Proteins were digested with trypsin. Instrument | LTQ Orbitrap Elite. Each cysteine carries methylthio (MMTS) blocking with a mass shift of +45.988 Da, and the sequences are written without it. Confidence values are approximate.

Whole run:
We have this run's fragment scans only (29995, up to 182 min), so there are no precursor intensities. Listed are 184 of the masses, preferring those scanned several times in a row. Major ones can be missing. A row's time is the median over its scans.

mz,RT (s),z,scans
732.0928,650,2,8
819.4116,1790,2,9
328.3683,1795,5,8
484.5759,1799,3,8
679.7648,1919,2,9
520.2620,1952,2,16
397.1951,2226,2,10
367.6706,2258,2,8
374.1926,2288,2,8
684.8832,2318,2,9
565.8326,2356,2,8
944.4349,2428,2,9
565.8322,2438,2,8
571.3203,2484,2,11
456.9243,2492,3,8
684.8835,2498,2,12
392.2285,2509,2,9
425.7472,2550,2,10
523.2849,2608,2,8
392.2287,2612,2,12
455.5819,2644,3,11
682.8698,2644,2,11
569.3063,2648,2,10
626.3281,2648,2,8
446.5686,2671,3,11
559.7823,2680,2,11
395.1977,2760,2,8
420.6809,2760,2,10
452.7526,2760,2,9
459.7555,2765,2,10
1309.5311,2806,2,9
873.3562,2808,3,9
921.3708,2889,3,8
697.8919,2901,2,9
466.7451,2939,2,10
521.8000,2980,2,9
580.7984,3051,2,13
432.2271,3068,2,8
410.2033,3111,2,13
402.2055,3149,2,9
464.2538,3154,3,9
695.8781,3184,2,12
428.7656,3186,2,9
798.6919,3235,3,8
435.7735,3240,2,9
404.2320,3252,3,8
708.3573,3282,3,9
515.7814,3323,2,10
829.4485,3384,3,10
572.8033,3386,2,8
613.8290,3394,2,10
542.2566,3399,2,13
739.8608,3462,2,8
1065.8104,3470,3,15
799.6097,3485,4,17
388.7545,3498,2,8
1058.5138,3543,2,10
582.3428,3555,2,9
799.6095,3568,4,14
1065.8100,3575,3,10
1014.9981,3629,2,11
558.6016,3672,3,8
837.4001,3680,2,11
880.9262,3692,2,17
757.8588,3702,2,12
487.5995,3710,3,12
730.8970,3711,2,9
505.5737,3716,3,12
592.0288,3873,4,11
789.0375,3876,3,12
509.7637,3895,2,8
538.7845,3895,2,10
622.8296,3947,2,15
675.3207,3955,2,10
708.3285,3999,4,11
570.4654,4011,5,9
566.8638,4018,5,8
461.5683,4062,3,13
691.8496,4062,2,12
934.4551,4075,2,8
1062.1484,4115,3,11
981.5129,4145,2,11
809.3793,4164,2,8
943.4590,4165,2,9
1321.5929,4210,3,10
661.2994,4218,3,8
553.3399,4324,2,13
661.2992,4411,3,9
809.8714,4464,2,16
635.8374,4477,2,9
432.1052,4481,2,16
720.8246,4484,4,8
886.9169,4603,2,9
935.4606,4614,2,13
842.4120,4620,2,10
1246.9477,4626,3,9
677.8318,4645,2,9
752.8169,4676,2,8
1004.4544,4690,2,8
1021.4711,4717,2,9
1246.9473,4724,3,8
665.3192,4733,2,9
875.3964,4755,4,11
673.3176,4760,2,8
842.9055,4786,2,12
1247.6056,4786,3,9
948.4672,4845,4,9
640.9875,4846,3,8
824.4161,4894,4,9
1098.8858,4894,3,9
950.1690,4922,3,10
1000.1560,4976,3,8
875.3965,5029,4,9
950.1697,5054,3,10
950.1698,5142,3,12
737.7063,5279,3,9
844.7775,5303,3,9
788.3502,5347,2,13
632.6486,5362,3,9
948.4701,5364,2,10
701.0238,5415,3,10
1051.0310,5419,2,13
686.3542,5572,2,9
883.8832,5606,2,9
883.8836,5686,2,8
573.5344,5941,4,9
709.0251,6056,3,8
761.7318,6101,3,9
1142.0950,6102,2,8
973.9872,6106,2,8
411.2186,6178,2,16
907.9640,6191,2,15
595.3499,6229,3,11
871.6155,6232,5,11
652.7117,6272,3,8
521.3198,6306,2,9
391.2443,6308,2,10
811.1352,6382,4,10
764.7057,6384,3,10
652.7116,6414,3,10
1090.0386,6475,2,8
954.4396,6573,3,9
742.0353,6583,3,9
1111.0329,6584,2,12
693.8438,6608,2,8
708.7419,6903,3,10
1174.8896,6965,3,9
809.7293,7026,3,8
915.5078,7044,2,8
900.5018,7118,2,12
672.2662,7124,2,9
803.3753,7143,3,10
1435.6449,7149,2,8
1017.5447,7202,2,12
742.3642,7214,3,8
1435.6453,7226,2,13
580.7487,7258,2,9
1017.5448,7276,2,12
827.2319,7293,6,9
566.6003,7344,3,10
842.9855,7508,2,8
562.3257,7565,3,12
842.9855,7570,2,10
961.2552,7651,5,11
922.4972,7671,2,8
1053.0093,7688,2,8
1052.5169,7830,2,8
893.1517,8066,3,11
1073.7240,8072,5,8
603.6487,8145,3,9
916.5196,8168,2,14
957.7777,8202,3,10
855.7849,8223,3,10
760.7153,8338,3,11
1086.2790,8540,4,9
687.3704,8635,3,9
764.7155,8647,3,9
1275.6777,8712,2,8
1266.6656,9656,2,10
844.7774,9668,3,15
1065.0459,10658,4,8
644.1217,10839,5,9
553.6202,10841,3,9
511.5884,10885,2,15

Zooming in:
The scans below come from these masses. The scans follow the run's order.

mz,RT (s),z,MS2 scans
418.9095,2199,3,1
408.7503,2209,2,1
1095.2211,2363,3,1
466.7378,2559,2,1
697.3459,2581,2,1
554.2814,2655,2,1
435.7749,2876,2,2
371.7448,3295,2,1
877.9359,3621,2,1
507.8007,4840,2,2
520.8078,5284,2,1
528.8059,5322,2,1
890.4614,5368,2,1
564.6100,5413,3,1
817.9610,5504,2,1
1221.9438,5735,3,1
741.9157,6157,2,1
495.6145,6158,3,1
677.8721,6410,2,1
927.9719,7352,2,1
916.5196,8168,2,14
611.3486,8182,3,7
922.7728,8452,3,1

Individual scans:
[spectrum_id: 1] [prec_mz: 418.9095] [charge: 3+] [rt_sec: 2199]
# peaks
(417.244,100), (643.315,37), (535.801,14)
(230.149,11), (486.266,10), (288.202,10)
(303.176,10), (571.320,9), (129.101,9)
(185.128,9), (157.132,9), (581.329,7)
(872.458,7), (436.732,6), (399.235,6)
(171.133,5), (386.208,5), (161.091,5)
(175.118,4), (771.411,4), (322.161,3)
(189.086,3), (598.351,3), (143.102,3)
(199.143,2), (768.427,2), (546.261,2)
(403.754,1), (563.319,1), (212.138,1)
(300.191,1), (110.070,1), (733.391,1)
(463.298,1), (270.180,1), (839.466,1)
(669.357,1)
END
Plausible peptides:
1. LAVVTKPGADQR	very strong, 99%
Matched peaks: y1 = 175.118, y2 = 303.176, y5 = 546.261, y6 = 643.315, y6++ = 322.161, y7 = 771.411, y7++ = 386.208, y8 = 872.458, y8++ = 436.732, y9++ = 486.266, y10++ = 535.801, y11++ = 571.320, b2 = 185.128, a2 = 157.132, VV internal = 199.143, TK-H2O internal = 212.138, TK internal = 230.149, AVV internal = 270.180, VVT internal = 300.191

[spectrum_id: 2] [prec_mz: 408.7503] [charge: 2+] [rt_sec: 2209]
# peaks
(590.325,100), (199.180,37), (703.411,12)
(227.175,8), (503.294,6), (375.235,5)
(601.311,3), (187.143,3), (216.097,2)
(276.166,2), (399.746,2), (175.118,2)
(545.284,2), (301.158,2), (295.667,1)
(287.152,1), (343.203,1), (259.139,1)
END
Plausible peptides:
1. LISQVTR	very strong, 99%
Matched peaks: y1 = 175.118, y2 = 276.166, y3 = 375.235, y4 = 503.294, y5 = 590.325, y5++ = 295.667, y6 = 703.411, b2 = 227.175, y2-NH3 = 259.139, y5-NH3++ = 287.152, y6-H2O++ = 343.203, a2 = 199.180, p-H2O++ = 399.746, SQ internal = 216.097

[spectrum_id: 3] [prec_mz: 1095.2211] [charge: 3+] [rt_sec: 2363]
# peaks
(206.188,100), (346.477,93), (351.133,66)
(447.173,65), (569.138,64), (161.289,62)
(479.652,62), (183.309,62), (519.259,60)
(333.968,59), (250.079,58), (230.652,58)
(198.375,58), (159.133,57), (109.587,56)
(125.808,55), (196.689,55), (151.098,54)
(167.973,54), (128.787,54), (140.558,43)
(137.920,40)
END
Plausible peptides: unassigned

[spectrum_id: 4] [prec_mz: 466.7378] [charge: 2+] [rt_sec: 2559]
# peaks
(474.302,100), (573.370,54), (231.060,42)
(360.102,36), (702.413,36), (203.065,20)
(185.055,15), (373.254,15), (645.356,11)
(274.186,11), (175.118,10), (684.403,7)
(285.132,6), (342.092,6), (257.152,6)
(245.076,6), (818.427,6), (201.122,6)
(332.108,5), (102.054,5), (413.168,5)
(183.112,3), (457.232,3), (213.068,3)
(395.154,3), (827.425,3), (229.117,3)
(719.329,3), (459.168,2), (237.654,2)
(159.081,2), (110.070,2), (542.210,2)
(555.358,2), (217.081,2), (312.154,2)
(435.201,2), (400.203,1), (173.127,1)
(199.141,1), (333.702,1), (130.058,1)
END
Plausible peptides:
1. DDEVTVVR	very strong, 99%
Matched peaks: y1 = 175.118, y2 = 274.186, y3 = 373.254, y4 = 474.302, y4++ = 237.654, y5 = 573.370, y6 = 702.413, b2 = 231.060, b3 = 360.102, b4 = 459.168, y5-H2O = 555.358, y6-H2O = 684.403, b3-H2O = 342.092, b5-H2O = 542.210, a2 = 203.065, a3 = 332.108, VT-CO internal = 173.127, VT-H2O internal = 183.112, VT internal = 201.122, DE-CO internal = 217.081, EV internal = 229.117, DE internal = 245.076, immonium E = 102.054

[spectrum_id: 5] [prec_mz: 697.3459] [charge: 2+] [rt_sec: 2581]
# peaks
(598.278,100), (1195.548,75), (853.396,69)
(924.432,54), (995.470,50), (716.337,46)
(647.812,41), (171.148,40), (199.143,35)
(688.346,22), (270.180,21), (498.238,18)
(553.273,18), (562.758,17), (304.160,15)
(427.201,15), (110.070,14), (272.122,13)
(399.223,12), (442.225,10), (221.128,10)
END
Plausible peptides:
1. VVAEAAHYTNYR	very strong, 99%
Matched peaks: y4 = 553.273, y5 = 716.337, y6 = 853.396, y6++ = 427.201, y7 = 924.432, y8 = 995.470, y8++ = 498.238, y9++ = 562.758, y10 = 1195.548, y10++ = 598.278, y11++ = 647.812, b2 = 199.143, b3 = 270.180, b4 = 399.223, a2 = 171.148, p-H2O++ = 688.346, AEA internal = 272.122, immonium H = 110.070

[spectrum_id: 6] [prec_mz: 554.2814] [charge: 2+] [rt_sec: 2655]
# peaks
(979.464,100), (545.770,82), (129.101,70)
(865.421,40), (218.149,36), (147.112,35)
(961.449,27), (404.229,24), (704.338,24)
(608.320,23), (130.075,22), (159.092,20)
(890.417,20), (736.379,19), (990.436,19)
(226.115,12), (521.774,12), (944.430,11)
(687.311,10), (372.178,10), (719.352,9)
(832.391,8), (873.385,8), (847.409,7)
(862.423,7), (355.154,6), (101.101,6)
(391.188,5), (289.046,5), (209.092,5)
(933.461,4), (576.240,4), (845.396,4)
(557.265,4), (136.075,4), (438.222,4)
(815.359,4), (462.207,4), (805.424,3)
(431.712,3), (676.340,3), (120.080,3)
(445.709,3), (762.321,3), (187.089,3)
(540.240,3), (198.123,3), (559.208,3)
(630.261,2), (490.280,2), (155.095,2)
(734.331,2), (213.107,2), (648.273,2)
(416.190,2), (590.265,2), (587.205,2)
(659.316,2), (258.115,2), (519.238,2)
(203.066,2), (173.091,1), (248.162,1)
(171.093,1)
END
Plausible peptides:
1. KNEQGFWAK	very strong, 99%
Matched peaks: y1 = 147.112, y2 = 218.149, y3 = 404.229, y5 = 608.320, y6 = 736.379, y7 = 865.421, y8 = 979.464, b5 = 557.265, b6 = 704.338, b7 = 890.417, b7++ = 445.709, b8 = 961.449, y1-H2O = 129.101, y6-NH3 = 719.352, y7-H2O = 847.409, b2-NH3 = 226.115, b5-NH3 = 540.240, b6-NH3 = 687.311, b7-NH3 = 873.385, b8-NH3 = 944.430, a6 = 676.340, a7 = 862.423, a8 = 933.461, p-NH3++ = 545.770, QGFW internal = 519.238, immonium F = 120.080, immonium W = 159.092

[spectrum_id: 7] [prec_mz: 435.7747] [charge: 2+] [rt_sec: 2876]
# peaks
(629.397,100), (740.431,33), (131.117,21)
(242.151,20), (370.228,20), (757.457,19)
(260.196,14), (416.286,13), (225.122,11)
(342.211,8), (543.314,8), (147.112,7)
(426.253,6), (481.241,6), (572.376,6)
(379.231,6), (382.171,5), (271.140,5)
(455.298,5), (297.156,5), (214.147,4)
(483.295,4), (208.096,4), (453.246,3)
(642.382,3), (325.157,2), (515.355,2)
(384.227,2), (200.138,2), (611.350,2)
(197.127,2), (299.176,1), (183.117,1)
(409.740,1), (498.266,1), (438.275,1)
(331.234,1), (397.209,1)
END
Plausible peptides:
1. LQGGVGVIK	weak, 50%
2. IQGGVGVIK	weak, 50%
Matched peaks for the leading candidate: y1 = 147.112, y2 = 260.196, y4 = 416.286, y5 = 515.355, y6 = 572.376, y7 = 629.397, y8 = 757.457, y8++ = 379.231, b2 = 242.151, b7 = 611.350, y8-NH3 = 740.431, b2-NH3 = 225.122, GGVG internal = 271.140

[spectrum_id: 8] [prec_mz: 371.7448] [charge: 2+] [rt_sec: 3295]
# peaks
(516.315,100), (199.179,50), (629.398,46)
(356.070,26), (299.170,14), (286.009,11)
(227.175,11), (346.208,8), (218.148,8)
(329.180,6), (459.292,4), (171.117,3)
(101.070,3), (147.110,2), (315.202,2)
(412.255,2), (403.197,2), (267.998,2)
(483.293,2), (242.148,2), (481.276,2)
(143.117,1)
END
Plausible peptides:
1. LLGLQAK	weak, 50%
2. LLGIQAK	weak, 50%
Matched peaks for the leading candidate: y1 = 147.110, y2 = 218.148, y3 = 346.208, y4 = 459.292, y5 = 516.315, y6 = 629.398, y6++ = 315.202, b2 = 227.175, y3-NH3 = 329.180, a2 = 199.179, LQ internal = 242.148, GLQ internal = 299.170, LGLQ internal = 412.255, immonium Q = 101.070

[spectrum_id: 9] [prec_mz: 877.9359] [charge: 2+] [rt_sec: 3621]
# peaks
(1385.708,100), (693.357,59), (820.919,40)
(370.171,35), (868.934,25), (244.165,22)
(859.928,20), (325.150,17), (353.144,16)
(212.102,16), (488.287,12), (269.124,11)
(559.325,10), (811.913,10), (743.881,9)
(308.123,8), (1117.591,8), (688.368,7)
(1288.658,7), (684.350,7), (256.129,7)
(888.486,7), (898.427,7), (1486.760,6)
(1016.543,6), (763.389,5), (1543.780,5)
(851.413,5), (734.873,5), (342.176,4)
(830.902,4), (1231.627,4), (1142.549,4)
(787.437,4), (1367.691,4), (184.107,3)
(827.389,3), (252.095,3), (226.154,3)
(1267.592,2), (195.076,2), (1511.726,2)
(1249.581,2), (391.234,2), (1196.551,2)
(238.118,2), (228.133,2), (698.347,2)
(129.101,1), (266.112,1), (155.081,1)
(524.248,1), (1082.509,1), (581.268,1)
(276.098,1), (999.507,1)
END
Plausible peptides: unidentified

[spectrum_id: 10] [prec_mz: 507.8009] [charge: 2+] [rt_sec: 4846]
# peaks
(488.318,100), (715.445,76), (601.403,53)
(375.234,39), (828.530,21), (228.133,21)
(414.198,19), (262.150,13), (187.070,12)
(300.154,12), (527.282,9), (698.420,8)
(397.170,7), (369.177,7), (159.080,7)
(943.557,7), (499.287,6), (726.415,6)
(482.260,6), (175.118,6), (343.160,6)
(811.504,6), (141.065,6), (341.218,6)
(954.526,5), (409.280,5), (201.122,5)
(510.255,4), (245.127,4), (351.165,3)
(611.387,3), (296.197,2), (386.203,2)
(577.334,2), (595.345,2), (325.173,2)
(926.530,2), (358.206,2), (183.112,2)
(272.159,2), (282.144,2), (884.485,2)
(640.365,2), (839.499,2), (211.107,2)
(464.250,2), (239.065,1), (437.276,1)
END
Plausible peptides:
1. ADLNIIISR	very strong, 99%
Matched peaks: y1 = 175.118, y2 = 262.150, y3 = 375.234, y4 = 488.318, y5 = 601.403, y6 = 715.445, y7 = 828.530, y8 = 943.557, b2 = 187.070, b3 = 300.154, b4 = 414.198, b5 = 527.282, b6 = 640.365, y2-NH3 = 245.127, y3-NH3 = 358.206, y6-NH3 = 698.420, y7-NH3 = 811.504, y8-NH3 = 926.530, b3-H2O = 282.144, b4-NH3 = 397.170, b5-NH3 = 510.255, a3 = 272.159, a4 = 386.203, p-NH3++ = 499.287, IS-H2O internal = 183.112, IS internal = 201.122, LN internal = 228.133, LNI internal = 341.218, DLN internal = 343.160

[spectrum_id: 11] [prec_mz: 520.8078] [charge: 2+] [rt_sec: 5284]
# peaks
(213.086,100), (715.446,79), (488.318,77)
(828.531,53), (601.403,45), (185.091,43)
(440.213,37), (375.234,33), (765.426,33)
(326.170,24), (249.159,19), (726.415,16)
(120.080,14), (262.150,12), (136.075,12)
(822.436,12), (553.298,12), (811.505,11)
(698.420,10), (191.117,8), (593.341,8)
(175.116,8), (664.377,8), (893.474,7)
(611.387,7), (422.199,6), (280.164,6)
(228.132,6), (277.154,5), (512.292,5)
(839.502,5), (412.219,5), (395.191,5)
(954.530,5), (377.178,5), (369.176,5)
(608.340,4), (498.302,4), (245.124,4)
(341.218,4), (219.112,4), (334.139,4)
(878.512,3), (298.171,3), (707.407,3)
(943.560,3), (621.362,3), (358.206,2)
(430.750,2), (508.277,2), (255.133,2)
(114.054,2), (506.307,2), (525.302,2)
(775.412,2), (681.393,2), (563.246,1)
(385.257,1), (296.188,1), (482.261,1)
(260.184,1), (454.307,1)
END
Relative to scan 10, the neutral mass is about 26.01 Da heavier. Shared peaks include that scan's y1, y2, y3, y4, y5, y6, y7 and y8. Shifted by that mass: scan 10's b2 to 213.086, b3 to 326.170, b4 to 440.213, b5 to 553.298.
Plausible peptides:
1. [+26.0157]-ADLNIIISR	strong, 90%
Matched peaks: y1 = 175.116, y2 = 262.150, y3 = 375.234, y4 = 488.318, y5 = 601.403, y6 = 715.446, y7 = 828.531, y8 = 943.560, b2 = 213.086, b3 = 326.170, b4 = 440.213, b5 = 553.298, y2-NH3 = 245.124, y3-NH3 = 358.206, y6-NH3 = 698.420, y7-NH3 = 811.505, b4-H2O = 422.199, a2 = 185.091, a4 = 412.219, a5 = 525.302, p-NH3++ = 512.292, LN internal = 228.132, LNI internal = 341.218

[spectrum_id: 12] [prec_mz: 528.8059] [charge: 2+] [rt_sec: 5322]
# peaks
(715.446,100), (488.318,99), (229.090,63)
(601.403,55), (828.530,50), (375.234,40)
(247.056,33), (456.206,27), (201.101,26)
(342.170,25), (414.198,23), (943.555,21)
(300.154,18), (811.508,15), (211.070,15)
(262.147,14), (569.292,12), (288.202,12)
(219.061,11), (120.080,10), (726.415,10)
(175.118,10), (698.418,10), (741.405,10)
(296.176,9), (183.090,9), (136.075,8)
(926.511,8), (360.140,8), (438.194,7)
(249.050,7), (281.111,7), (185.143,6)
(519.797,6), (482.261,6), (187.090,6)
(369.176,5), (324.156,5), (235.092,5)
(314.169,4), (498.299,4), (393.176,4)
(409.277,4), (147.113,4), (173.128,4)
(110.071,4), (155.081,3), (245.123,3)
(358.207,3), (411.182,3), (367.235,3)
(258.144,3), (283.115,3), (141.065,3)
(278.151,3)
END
Compared with scan 10, this peptide measures about 42.01 Da heavier. Shared peaks include scan 10's y1, y2, y3, y4, y5, y6, y7 and y8. Shifted by that mass: scan 10's b3 to 342.170, b4 to 456.206, b5 to 569.292.
Plausible peptides:
1. [+42.0106]-ADLNIIISR	strong, 90%
Matched peaks: y1 = 175.118, y2 = 262.147, y3 = 375.234, y4 = 488.318, y5 = 601.403, y6 = 715.446, y7 = 828.530, y8 = 943.555, b3 = 342.170, b4 = 456.206, b5 = 569.292, y2-NH3 = 245.123, y3-NH3 = 358.207, y6-NH3 = 698.418, y7-NH3 = 811.508, b2-H2O = 211.070, b3-H2O = 324.156, b4-H2O = 438.194, a3 = 314.169, p-H2O++ = 519.797

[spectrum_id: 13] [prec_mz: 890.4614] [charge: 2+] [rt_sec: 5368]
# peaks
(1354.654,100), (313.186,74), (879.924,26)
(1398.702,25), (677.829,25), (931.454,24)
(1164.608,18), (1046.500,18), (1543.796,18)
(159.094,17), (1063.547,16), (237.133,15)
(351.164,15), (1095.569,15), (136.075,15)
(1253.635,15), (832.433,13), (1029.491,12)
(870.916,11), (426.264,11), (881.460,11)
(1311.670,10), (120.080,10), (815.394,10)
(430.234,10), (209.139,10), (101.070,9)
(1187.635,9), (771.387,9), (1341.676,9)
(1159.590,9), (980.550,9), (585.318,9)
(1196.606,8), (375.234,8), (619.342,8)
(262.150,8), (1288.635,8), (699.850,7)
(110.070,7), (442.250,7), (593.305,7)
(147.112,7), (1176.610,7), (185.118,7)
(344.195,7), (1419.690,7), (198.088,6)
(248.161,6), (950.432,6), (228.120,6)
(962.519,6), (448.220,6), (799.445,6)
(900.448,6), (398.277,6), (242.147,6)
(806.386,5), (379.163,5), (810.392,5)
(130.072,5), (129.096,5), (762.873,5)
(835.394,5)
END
Plausible peptides:
1. HVDQINQDLLQDITK	very strong, 99%
Matched peaks: y1 = 147.112, y2 = 248.161, y10 = 1187.635, y13 = 1543.796, b2 = 237.133, b5 = 593.305, b7 = 835.394, b8 = 950.432, b10 = 1176.610, b12 = 1419.690, y10-H2O++ = 585.318, b9-NH3 = 1046.500, b10-NH3 = 1159.590, a2 = 209.139, p-H2O++ = 881.460, immonium Q = 101.070, immonium H = 110.070

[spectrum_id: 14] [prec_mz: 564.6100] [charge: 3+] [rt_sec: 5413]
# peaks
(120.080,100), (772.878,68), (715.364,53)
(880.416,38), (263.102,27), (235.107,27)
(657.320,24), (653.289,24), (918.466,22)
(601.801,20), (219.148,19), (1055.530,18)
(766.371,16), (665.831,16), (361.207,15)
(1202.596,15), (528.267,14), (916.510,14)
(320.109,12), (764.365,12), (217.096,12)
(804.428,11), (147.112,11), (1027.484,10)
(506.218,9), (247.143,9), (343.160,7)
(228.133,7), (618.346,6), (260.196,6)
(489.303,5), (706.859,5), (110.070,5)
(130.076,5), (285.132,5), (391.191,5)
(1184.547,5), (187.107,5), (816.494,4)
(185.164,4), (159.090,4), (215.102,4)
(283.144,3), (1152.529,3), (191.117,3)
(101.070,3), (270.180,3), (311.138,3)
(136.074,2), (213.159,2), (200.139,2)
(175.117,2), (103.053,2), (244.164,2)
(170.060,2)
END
Plausible peptides:
1. FDVQFHNWEQTLK	very strong, 99%
Matched peaks: y1 = 147.112, y2 = 260.196, y4 = 489.303, y5 = 618.346, y6 = 804.428, y7 = 918.466, y8 = 1055.530, y8++ = 528.267, y9 = 1202.596, y9++ = 601.801, y10++ = 665.831, y11++ = 715.364, y12++ = 772.878, b2 = 263.102, y10-NH3++ = 657.320, a2 = 235.107, DV-CO internal = 187.107, VQ-CO internal = 200.139, DV internal = 215.102, VQ internal = 228.133, FH internal = 285.132, DVQ internal = 343.160, immonium Q = 101.070, immonium H = 110.070, immonium F = 120.080, immonium W = 159.090

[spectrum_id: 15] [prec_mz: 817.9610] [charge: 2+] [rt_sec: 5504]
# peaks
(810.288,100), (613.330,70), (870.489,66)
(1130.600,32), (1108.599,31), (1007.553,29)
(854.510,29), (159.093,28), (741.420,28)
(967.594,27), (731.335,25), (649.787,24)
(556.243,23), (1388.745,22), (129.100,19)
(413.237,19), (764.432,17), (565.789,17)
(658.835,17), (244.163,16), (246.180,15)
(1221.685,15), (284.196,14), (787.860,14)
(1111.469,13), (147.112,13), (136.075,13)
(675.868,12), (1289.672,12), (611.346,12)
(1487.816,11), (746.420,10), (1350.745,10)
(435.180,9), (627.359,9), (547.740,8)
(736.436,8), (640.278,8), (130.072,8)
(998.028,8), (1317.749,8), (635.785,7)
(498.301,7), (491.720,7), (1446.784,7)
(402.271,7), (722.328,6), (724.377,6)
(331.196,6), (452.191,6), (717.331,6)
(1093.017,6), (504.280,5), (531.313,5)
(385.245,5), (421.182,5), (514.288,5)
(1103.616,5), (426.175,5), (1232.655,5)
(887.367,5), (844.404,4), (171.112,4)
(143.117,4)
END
Plausible peptides:
1. GLLELTHPLEEGVVK isolated at M+1	very strong, 99%
Matched peaks: y1 = 147.112, y2 = 246.180, y4 = 402.271, y5 = 531.313, y8 = 870.489, y9 = 1007.553, y9++ = 504.280, y10 = 1108.599, y11 = 1221.685, y11++ = 611.346, y12 = 1350.745, y12++ = 675.868, b2 = 171.112, b3 = 284.196, b4 = 413.237, b7 = 764.432, b10 = 1103.616, b11 = 1232.655, b12 = 1289.672, b13 = 1388.745, b14 = 1487.816, y4-NH3 = 385.245, y5-NH3 = 514.288, y13-NH3 = 1446.784, b7-H2O = 746.420, a2 = 143.117, a7 = 736.436

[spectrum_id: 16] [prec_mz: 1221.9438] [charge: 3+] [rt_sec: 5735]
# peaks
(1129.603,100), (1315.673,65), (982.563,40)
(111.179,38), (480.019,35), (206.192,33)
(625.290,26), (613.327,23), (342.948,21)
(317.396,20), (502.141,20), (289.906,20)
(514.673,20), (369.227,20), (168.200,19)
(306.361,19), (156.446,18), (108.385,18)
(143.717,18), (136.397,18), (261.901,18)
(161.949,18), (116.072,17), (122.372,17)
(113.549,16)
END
Plausible peptides:
1. DIDKFSMLVYHEELGSIIQQ[+0.9840]VSPPPTLGQYEK isolated at M+1	very weak, 20%
2. DIDKFSMLVYHEELGSIIQ[+0.9840]QVSPPPTLGQYEK isolated at M+1	very weak, 15%
3. DIDKFSMLVYHEELGSIIQQVSPPPTLGQYEK isolated at M+2	very weak, 15%
Matched peaks for the leading candidate: y10 = 1129.603, y12 = 1315.673

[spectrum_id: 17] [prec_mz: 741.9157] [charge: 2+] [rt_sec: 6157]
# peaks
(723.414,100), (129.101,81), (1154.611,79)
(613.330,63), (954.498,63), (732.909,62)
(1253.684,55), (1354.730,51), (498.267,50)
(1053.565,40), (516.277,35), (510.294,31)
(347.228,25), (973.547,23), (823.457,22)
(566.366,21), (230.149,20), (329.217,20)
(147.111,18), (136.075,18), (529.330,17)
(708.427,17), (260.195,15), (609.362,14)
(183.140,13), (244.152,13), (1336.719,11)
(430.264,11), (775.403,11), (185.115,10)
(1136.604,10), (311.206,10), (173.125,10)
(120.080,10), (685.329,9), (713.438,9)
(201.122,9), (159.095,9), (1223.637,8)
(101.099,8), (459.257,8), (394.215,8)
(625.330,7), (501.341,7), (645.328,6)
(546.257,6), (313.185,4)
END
Plausible peptides:
1. KTVTVMDVVYSLK	very strong, 99%
Matched peaks: y1 = 147.111, y2 = 260.195, y3 = 347.228, y4 = 510.294, y5 = 609.362, y6 = 708.427, y7 = 823.457, y8 = 954.498, y9 = 1053.565, y10 = 1154.611, y11 = 1253.684, y12 = 1354.730, b2 = 230.149, b3 = 329.217, b4 = 430.264, b5 = 529.330, b7 = 775.403, b9 = 973.547, b10 = 1136.604, b11 = 1223.637, b12 = 1336.719, y1-H2O = 129.101, b3-H2O = 311.206, a5 = 501.341, p-H2O++ = 732.909, TV internal = 201.122, immonium Y = 136.075

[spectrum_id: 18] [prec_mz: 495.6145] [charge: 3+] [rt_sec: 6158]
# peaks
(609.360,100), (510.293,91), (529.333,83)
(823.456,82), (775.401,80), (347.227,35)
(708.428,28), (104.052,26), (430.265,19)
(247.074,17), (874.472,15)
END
Plausible peptides:
1. KTVTVMDVVYSLK isolated at M+2	very strong, 99%
Matched peaks: y3 = 347.227, y4 = 510.293, y5 = 609.360, y6 = 708.428, y7 = 823.456, b4 = 430.265, b5 = 529.333, b7 = 775.401, b8 = 874.472, MD internal = 247.074, immonium M = 104.052

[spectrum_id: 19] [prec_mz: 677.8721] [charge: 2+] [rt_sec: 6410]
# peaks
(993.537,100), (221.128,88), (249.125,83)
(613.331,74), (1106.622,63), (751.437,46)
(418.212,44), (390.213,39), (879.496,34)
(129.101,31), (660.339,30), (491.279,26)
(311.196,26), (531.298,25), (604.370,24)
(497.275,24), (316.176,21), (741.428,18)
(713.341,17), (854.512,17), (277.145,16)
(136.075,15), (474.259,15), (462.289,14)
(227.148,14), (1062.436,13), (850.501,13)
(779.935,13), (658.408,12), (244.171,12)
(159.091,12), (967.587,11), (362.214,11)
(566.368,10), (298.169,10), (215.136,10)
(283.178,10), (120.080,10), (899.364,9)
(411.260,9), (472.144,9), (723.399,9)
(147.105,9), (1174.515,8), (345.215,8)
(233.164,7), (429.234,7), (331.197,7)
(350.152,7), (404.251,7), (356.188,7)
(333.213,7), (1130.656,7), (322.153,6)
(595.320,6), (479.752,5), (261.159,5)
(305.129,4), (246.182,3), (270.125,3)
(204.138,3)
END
Plausible peptides:
1. TFINQFLSASVK	very strong, 99%
Matched peaks: y2 = 246.182, y3 = 333.213, y4 = 404.251, y5 = 491.279, y6 = 604.370, y7 = 751.437, y8 = 879.496, y9 = 993.537, y9++ = 497.275, y10 = 1106.622, b2 = 249.125, b3 = 362.214, y1-H2O = 129.101, y5-NH3 = 474.259, a2 = 221.128, FI-CO internal = 233.164, FI internal = 261.159, immonium F = 120.080

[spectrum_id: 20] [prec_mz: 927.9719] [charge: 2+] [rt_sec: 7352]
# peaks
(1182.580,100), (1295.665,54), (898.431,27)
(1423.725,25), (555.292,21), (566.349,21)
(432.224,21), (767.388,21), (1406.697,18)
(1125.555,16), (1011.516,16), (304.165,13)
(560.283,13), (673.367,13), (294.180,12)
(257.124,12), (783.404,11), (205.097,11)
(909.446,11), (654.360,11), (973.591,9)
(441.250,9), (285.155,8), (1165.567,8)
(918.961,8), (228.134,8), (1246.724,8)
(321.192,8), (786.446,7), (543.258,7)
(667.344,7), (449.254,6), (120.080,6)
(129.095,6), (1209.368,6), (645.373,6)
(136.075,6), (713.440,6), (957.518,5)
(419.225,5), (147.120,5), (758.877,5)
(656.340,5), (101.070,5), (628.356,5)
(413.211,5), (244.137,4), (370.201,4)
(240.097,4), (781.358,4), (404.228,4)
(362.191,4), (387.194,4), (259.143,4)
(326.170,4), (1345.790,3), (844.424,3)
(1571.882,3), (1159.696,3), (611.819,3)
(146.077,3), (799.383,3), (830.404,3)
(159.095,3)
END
Plausible peptides:
1. FGVQQLGNIDEVNFFK	very strong, 99%
Matched peaks: y2 = 294.180, y3 = 441.250, y4 = 555.292, y5 = 654.360, y6 = 783.404, y7 = 898.431, y8 = 1011.516, y9 = 1125.555, y10 = 1182.580, y11 = 1295.665, y12 = 1423.725, b2 = 205.097, b3 = 304.165, b4 = 432.224, b5 = 560.283, b6 = 673.367, b8 = 844.424, b9 = 957.518, y12-NH3 = 1406.697, y13-H2O++ = 767.388, b5-NH3 = 543.258, b6-NH3 = 656.340, a4 = 404.228, a6 = 645.373, p-H2O++ = 918.961, VQ internal = 228.134, QQ internal = 257.124, GVQ internal = 285.155, immonium Q = 101.070, immonium F = 120.080

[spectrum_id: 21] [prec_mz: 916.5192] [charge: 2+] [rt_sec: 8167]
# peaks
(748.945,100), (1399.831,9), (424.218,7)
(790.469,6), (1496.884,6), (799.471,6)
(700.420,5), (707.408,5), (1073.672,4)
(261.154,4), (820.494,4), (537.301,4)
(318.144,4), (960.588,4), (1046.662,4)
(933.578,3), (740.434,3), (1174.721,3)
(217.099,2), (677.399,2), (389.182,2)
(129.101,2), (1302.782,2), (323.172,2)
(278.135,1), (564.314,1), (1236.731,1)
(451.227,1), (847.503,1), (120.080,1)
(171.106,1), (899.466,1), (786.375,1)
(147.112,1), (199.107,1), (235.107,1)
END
Plausible peptides:
1. FSTPPQQLILGIIYNK	very strong, 99%
Matched peaks: y1 = 147.112, y2 = 261.154, y3 = 424.218, y4 = 537.301, y6 = 707.408, y7 = 820.494, y8 = 933.578, y9 = 1046.662, y10 = 1174.721, y11 = 1302.782, y12 = 1399.831, y12++ = 700.420, y13 = 1496.884, y13++ = 748.945, y14++ = 799.471, b2 = 235.107, b7 = 786.375, b8 = 899.466, y1-H2O = 129.101, y13-NH3++ = 740.434, y14-H2O++ = 790.469, b2-H2O = 217.099, b3-H2O = 318.144, TP internal = 199.107, PPQ internal = 323.172, PPQQ internal = 451.227, PPQQL internal = 564.314, PPQQLI internal = 677.399, immonium F = 120.080

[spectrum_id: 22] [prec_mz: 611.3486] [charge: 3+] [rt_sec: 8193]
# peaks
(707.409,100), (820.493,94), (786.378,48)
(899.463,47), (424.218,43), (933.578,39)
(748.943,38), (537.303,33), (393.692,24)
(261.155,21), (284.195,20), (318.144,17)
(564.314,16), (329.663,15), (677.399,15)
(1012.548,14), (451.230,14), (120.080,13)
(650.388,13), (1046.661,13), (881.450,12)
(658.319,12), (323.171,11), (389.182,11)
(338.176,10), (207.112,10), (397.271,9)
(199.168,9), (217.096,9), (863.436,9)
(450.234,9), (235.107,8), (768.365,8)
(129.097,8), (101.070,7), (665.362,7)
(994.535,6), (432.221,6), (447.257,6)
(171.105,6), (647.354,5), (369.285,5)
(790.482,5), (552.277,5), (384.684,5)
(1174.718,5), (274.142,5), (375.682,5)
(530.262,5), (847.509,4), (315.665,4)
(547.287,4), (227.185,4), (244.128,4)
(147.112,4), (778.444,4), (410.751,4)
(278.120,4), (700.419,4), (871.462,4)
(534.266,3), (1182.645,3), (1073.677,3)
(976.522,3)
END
Same neutral mass as scan 21, at another charge and at about the same time. Recurring here: scan 21's y4, y6, y7, y8, y9, y10, y12++ and y13++.
Plausible peptides:
1. FSTPPQQLILGIIYNK	very strong, 99%
Matched peaks: y1 = 147.112, y2 = 261.155, y3 = 424.218, y4 = 537.303, y5 = 650.388, y6 = 707.409, y7 = 820.493, y7++ = 410.751, y8 = 933.578, y9 = 1046.661, y10 = 1174.718, y12++ = 700.419, y13++ = 748.943, b2 = 235.107, b5 = 530.262, b6 = 658.319, b7 = 786.378, b8 = 899.463, b9 = 1012.548, b11 = 1182.645, y2-NH3 = 244.128, b2-H2O = 217.096, b3-H2O = 318.144, b7-H2O = 768.365, b8-H2O = 881.450, b9-H2O = 994.535, a2 = 207.112, a8 = 871.462, ILG internal = 284.195, PPQ internal = 323.171, GIIY internal = 447.257, PPQQ internal = 451.230, PPQQL internal = 564.314, PPQQLI internal = 677.399, immonium Q = 101.070, immonium F = 120.080

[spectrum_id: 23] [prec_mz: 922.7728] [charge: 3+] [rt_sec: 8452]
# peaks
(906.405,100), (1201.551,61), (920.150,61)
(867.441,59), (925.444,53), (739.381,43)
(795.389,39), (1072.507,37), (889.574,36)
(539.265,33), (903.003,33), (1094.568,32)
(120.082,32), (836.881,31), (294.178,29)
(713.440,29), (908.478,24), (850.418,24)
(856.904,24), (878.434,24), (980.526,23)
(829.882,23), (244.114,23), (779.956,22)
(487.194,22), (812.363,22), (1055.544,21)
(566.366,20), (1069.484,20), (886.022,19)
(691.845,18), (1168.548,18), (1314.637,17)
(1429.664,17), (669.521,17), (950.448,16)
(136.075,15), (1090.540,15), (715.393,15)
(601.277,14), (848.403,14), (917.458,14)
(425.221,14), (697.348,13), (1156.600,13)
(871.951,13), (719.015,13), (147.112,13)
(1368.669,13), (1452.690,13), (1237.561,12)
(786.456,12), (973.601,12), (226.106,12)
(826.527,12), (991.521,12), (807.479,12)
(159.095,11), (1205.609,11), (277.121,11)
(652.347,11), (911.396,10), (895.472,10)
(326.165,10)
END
Plausible peptides: no confident match

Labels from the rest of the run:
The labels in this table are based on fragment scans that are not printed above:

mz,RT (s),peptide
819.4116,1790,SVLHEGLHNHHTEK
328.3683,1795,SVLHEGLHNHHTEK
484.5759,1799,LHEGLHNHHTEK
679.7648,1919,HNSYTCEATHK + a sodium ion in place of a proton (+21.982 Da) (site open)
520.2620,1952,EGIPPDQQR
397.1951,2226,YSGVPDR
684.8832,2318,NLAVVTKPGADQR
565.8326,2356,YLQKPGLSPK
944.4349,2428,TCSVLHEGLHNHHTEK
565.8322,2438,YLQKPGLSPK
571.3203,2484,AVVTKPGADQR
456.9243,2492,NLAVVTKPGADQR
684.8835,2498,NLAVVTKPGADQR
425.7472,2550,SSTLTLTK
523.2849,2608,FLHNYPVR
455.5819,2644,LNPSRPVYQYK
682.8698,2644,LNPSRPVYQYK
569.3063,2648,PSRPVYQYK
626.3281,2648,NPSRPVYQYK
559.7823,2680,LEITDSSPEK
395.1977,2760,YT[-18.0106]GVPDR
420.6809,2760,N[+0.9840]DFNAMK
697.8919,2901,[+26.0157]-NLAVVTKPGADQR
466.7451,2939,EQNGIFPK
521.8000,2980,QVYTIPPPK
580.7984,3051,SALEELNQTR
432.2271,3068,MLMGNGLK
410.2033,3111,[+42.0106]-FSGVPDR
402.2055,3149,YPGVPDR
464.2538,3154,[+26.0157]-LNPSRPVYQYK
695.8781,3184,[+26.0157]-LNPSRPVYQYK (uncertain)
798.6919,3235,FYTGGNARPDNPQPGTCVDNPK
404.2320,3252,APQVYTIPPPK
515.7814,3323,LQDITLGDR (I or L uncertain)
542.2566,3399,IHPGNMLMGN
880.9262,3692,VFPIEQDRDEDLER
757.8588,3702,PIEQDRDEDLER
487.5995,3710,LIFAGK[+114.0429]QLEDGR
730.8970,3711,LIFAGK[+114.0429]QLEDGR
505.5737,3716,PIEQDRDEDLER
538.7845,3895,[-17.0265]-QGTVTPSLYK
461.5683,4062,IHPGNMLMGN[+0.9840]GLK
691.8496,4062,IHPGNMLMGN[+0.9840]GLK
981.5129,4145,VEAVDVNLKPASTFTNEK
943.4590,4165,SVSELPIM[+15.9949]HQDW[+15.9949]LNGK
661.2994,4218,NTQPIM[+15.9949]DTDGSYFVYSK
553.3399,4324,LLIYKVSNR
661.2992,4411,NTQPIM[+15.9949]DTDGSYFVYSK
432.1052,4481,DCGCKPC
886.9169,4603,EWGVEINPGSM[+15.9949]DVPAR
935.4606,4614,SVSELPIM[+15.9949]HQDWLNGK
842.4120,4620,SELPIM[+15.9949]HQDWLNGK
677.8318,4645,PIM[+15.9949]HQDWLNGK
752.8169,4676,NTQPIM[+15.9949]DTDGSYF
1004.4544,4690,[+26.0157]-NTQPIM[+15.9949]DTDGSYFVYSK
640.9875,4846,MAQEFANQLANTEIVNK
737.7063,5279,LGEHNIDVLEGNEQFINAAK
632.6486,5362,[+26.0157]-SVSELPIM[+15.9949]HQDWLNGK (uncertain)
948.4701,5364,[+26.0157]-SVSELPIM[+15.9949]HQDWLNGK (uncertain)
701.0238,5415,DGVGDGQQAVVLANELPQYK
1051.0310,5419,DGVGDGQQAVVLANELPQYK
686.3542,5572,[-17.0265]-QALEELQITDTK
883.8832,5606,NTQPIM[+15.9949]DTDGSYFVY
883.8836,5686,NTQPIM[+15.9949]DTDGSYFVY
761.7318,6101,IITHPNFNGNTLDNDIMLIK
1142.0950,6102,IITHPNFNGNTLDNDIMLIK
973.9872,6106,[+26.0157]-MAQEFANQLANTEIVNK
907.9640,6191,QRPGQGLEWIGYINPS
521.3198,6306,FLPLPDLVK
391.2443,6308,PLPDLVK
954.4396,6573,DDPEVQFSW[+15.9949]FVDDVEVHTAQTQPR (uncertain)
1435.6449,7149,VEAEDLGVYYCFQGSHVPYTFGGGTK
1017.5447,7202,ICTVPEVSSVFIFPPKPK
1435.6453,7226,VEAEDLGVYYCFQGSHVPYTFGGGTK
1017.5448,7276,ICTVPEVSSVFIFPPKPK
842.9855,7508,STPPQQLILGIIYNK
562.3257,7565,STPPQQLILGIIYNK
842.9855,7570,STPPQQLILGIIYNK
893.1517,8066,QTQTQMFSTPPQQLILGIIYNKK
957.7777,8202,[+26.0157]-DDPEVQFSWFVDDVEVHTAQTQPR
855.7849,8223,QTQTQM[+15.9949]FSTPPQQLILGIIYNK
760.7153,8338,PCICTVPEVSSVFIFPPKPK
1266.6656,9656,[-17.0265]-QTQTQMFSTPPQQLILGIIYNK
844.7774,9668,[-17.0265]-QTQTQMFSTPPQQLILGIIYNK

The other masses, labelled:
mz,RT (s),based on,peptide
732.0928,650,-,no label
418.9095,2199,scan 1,LAVVTKPGADQR
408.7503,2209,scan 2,LISQVTR
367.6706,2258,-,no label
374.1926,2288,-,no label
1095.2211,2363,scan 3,no label
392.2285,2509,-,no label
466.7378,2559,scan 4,DDEVTVVR
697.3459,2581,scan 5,VVAEAAHYTNYR
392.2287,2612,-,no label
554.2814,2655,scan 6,KNEQGFWAK
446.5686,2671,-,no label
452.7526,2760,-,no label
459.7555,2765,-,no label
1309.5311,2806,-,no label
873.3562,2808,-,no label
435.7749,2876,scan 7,LQGGVGVIK (I or L uncertain)
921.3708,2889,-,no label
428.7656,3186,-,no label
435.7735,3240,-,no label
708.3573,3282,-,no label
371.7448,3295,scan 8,LLGLQAK (I or L uncertain)
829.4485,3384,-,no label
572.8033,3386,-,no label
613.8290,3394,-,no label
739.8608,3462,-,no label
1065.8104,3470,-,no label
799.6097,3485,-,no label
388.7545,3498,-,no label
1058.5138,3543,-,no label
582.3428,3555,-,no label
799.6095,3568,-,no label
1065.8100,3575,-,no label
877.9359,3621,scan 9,no label
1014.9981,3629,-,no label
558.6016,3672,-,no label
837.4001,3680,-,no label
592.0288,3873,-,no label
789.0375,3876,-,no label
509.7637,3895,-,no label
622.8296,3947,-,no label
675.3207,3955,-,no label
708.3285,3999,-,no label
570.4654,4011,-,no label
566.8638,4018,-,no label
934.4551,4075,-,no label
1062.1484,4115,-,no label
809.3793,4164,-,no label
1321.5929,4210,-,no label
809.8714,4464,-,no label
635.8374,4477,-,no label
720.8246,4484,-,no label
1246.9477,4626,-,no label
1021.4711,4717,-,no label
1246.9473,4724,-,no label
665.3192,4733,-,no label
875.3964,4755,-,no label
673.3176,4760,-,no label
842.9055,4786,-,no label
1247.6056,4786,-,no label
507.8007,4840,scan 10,ADLNIIISR
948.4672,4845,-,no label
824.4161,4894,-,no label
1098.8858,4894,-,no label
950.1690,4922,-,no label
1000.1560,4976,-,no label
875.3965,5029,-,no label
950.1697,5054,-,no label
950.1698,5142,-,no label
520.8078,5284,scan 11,[+26.0157]-ADLNIIISR
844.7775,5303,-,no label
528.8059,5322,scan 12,[+42.0106]-ADLNIIISR
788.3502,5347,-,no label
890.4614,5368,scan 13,HVDQINQDLLQDITK
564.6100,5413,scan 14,FDVQFHNWEQTLK
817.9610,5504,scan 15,GLLELTHPLEEGVVK isolated at M+1
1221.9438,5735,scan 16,DIDKFSMLVYHEELGSIIQQ[+0.9840]VSPPPTLGQYEK isolated at M+1 (only a guess)
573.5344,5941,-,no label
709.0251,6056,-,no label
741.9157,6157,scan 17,KTVTVMDVVYSLK
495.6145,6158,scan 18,KTVTVMDVVYSLK isolated at M+2
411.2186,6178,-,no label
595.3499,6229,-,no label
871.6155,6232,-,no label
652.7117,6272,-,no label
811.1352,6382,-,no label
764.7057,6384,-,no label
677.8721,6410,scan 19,TFINQFLSASVK
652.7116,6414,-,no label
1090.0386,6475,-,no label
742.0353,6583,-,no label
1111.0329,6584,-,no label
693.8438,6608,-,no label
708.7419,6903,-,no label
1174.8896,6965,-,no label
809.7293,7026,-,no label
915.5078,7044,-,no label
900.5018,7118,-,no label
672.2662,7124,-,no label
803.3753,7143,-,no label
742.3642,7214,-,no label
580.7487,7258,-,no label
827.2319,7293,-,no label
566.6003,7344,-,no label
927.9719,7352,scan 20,FGVQQLGNIDEVNFFK
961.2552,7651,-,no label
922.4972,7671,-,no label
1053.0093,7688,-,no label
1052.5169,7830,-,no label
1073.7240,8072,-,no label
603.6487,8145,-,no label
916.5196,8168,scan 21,FSTPPQQLILGIIYNK
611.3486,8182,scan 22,FSTPPQQLILGIIYNK
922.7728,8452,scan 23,no label
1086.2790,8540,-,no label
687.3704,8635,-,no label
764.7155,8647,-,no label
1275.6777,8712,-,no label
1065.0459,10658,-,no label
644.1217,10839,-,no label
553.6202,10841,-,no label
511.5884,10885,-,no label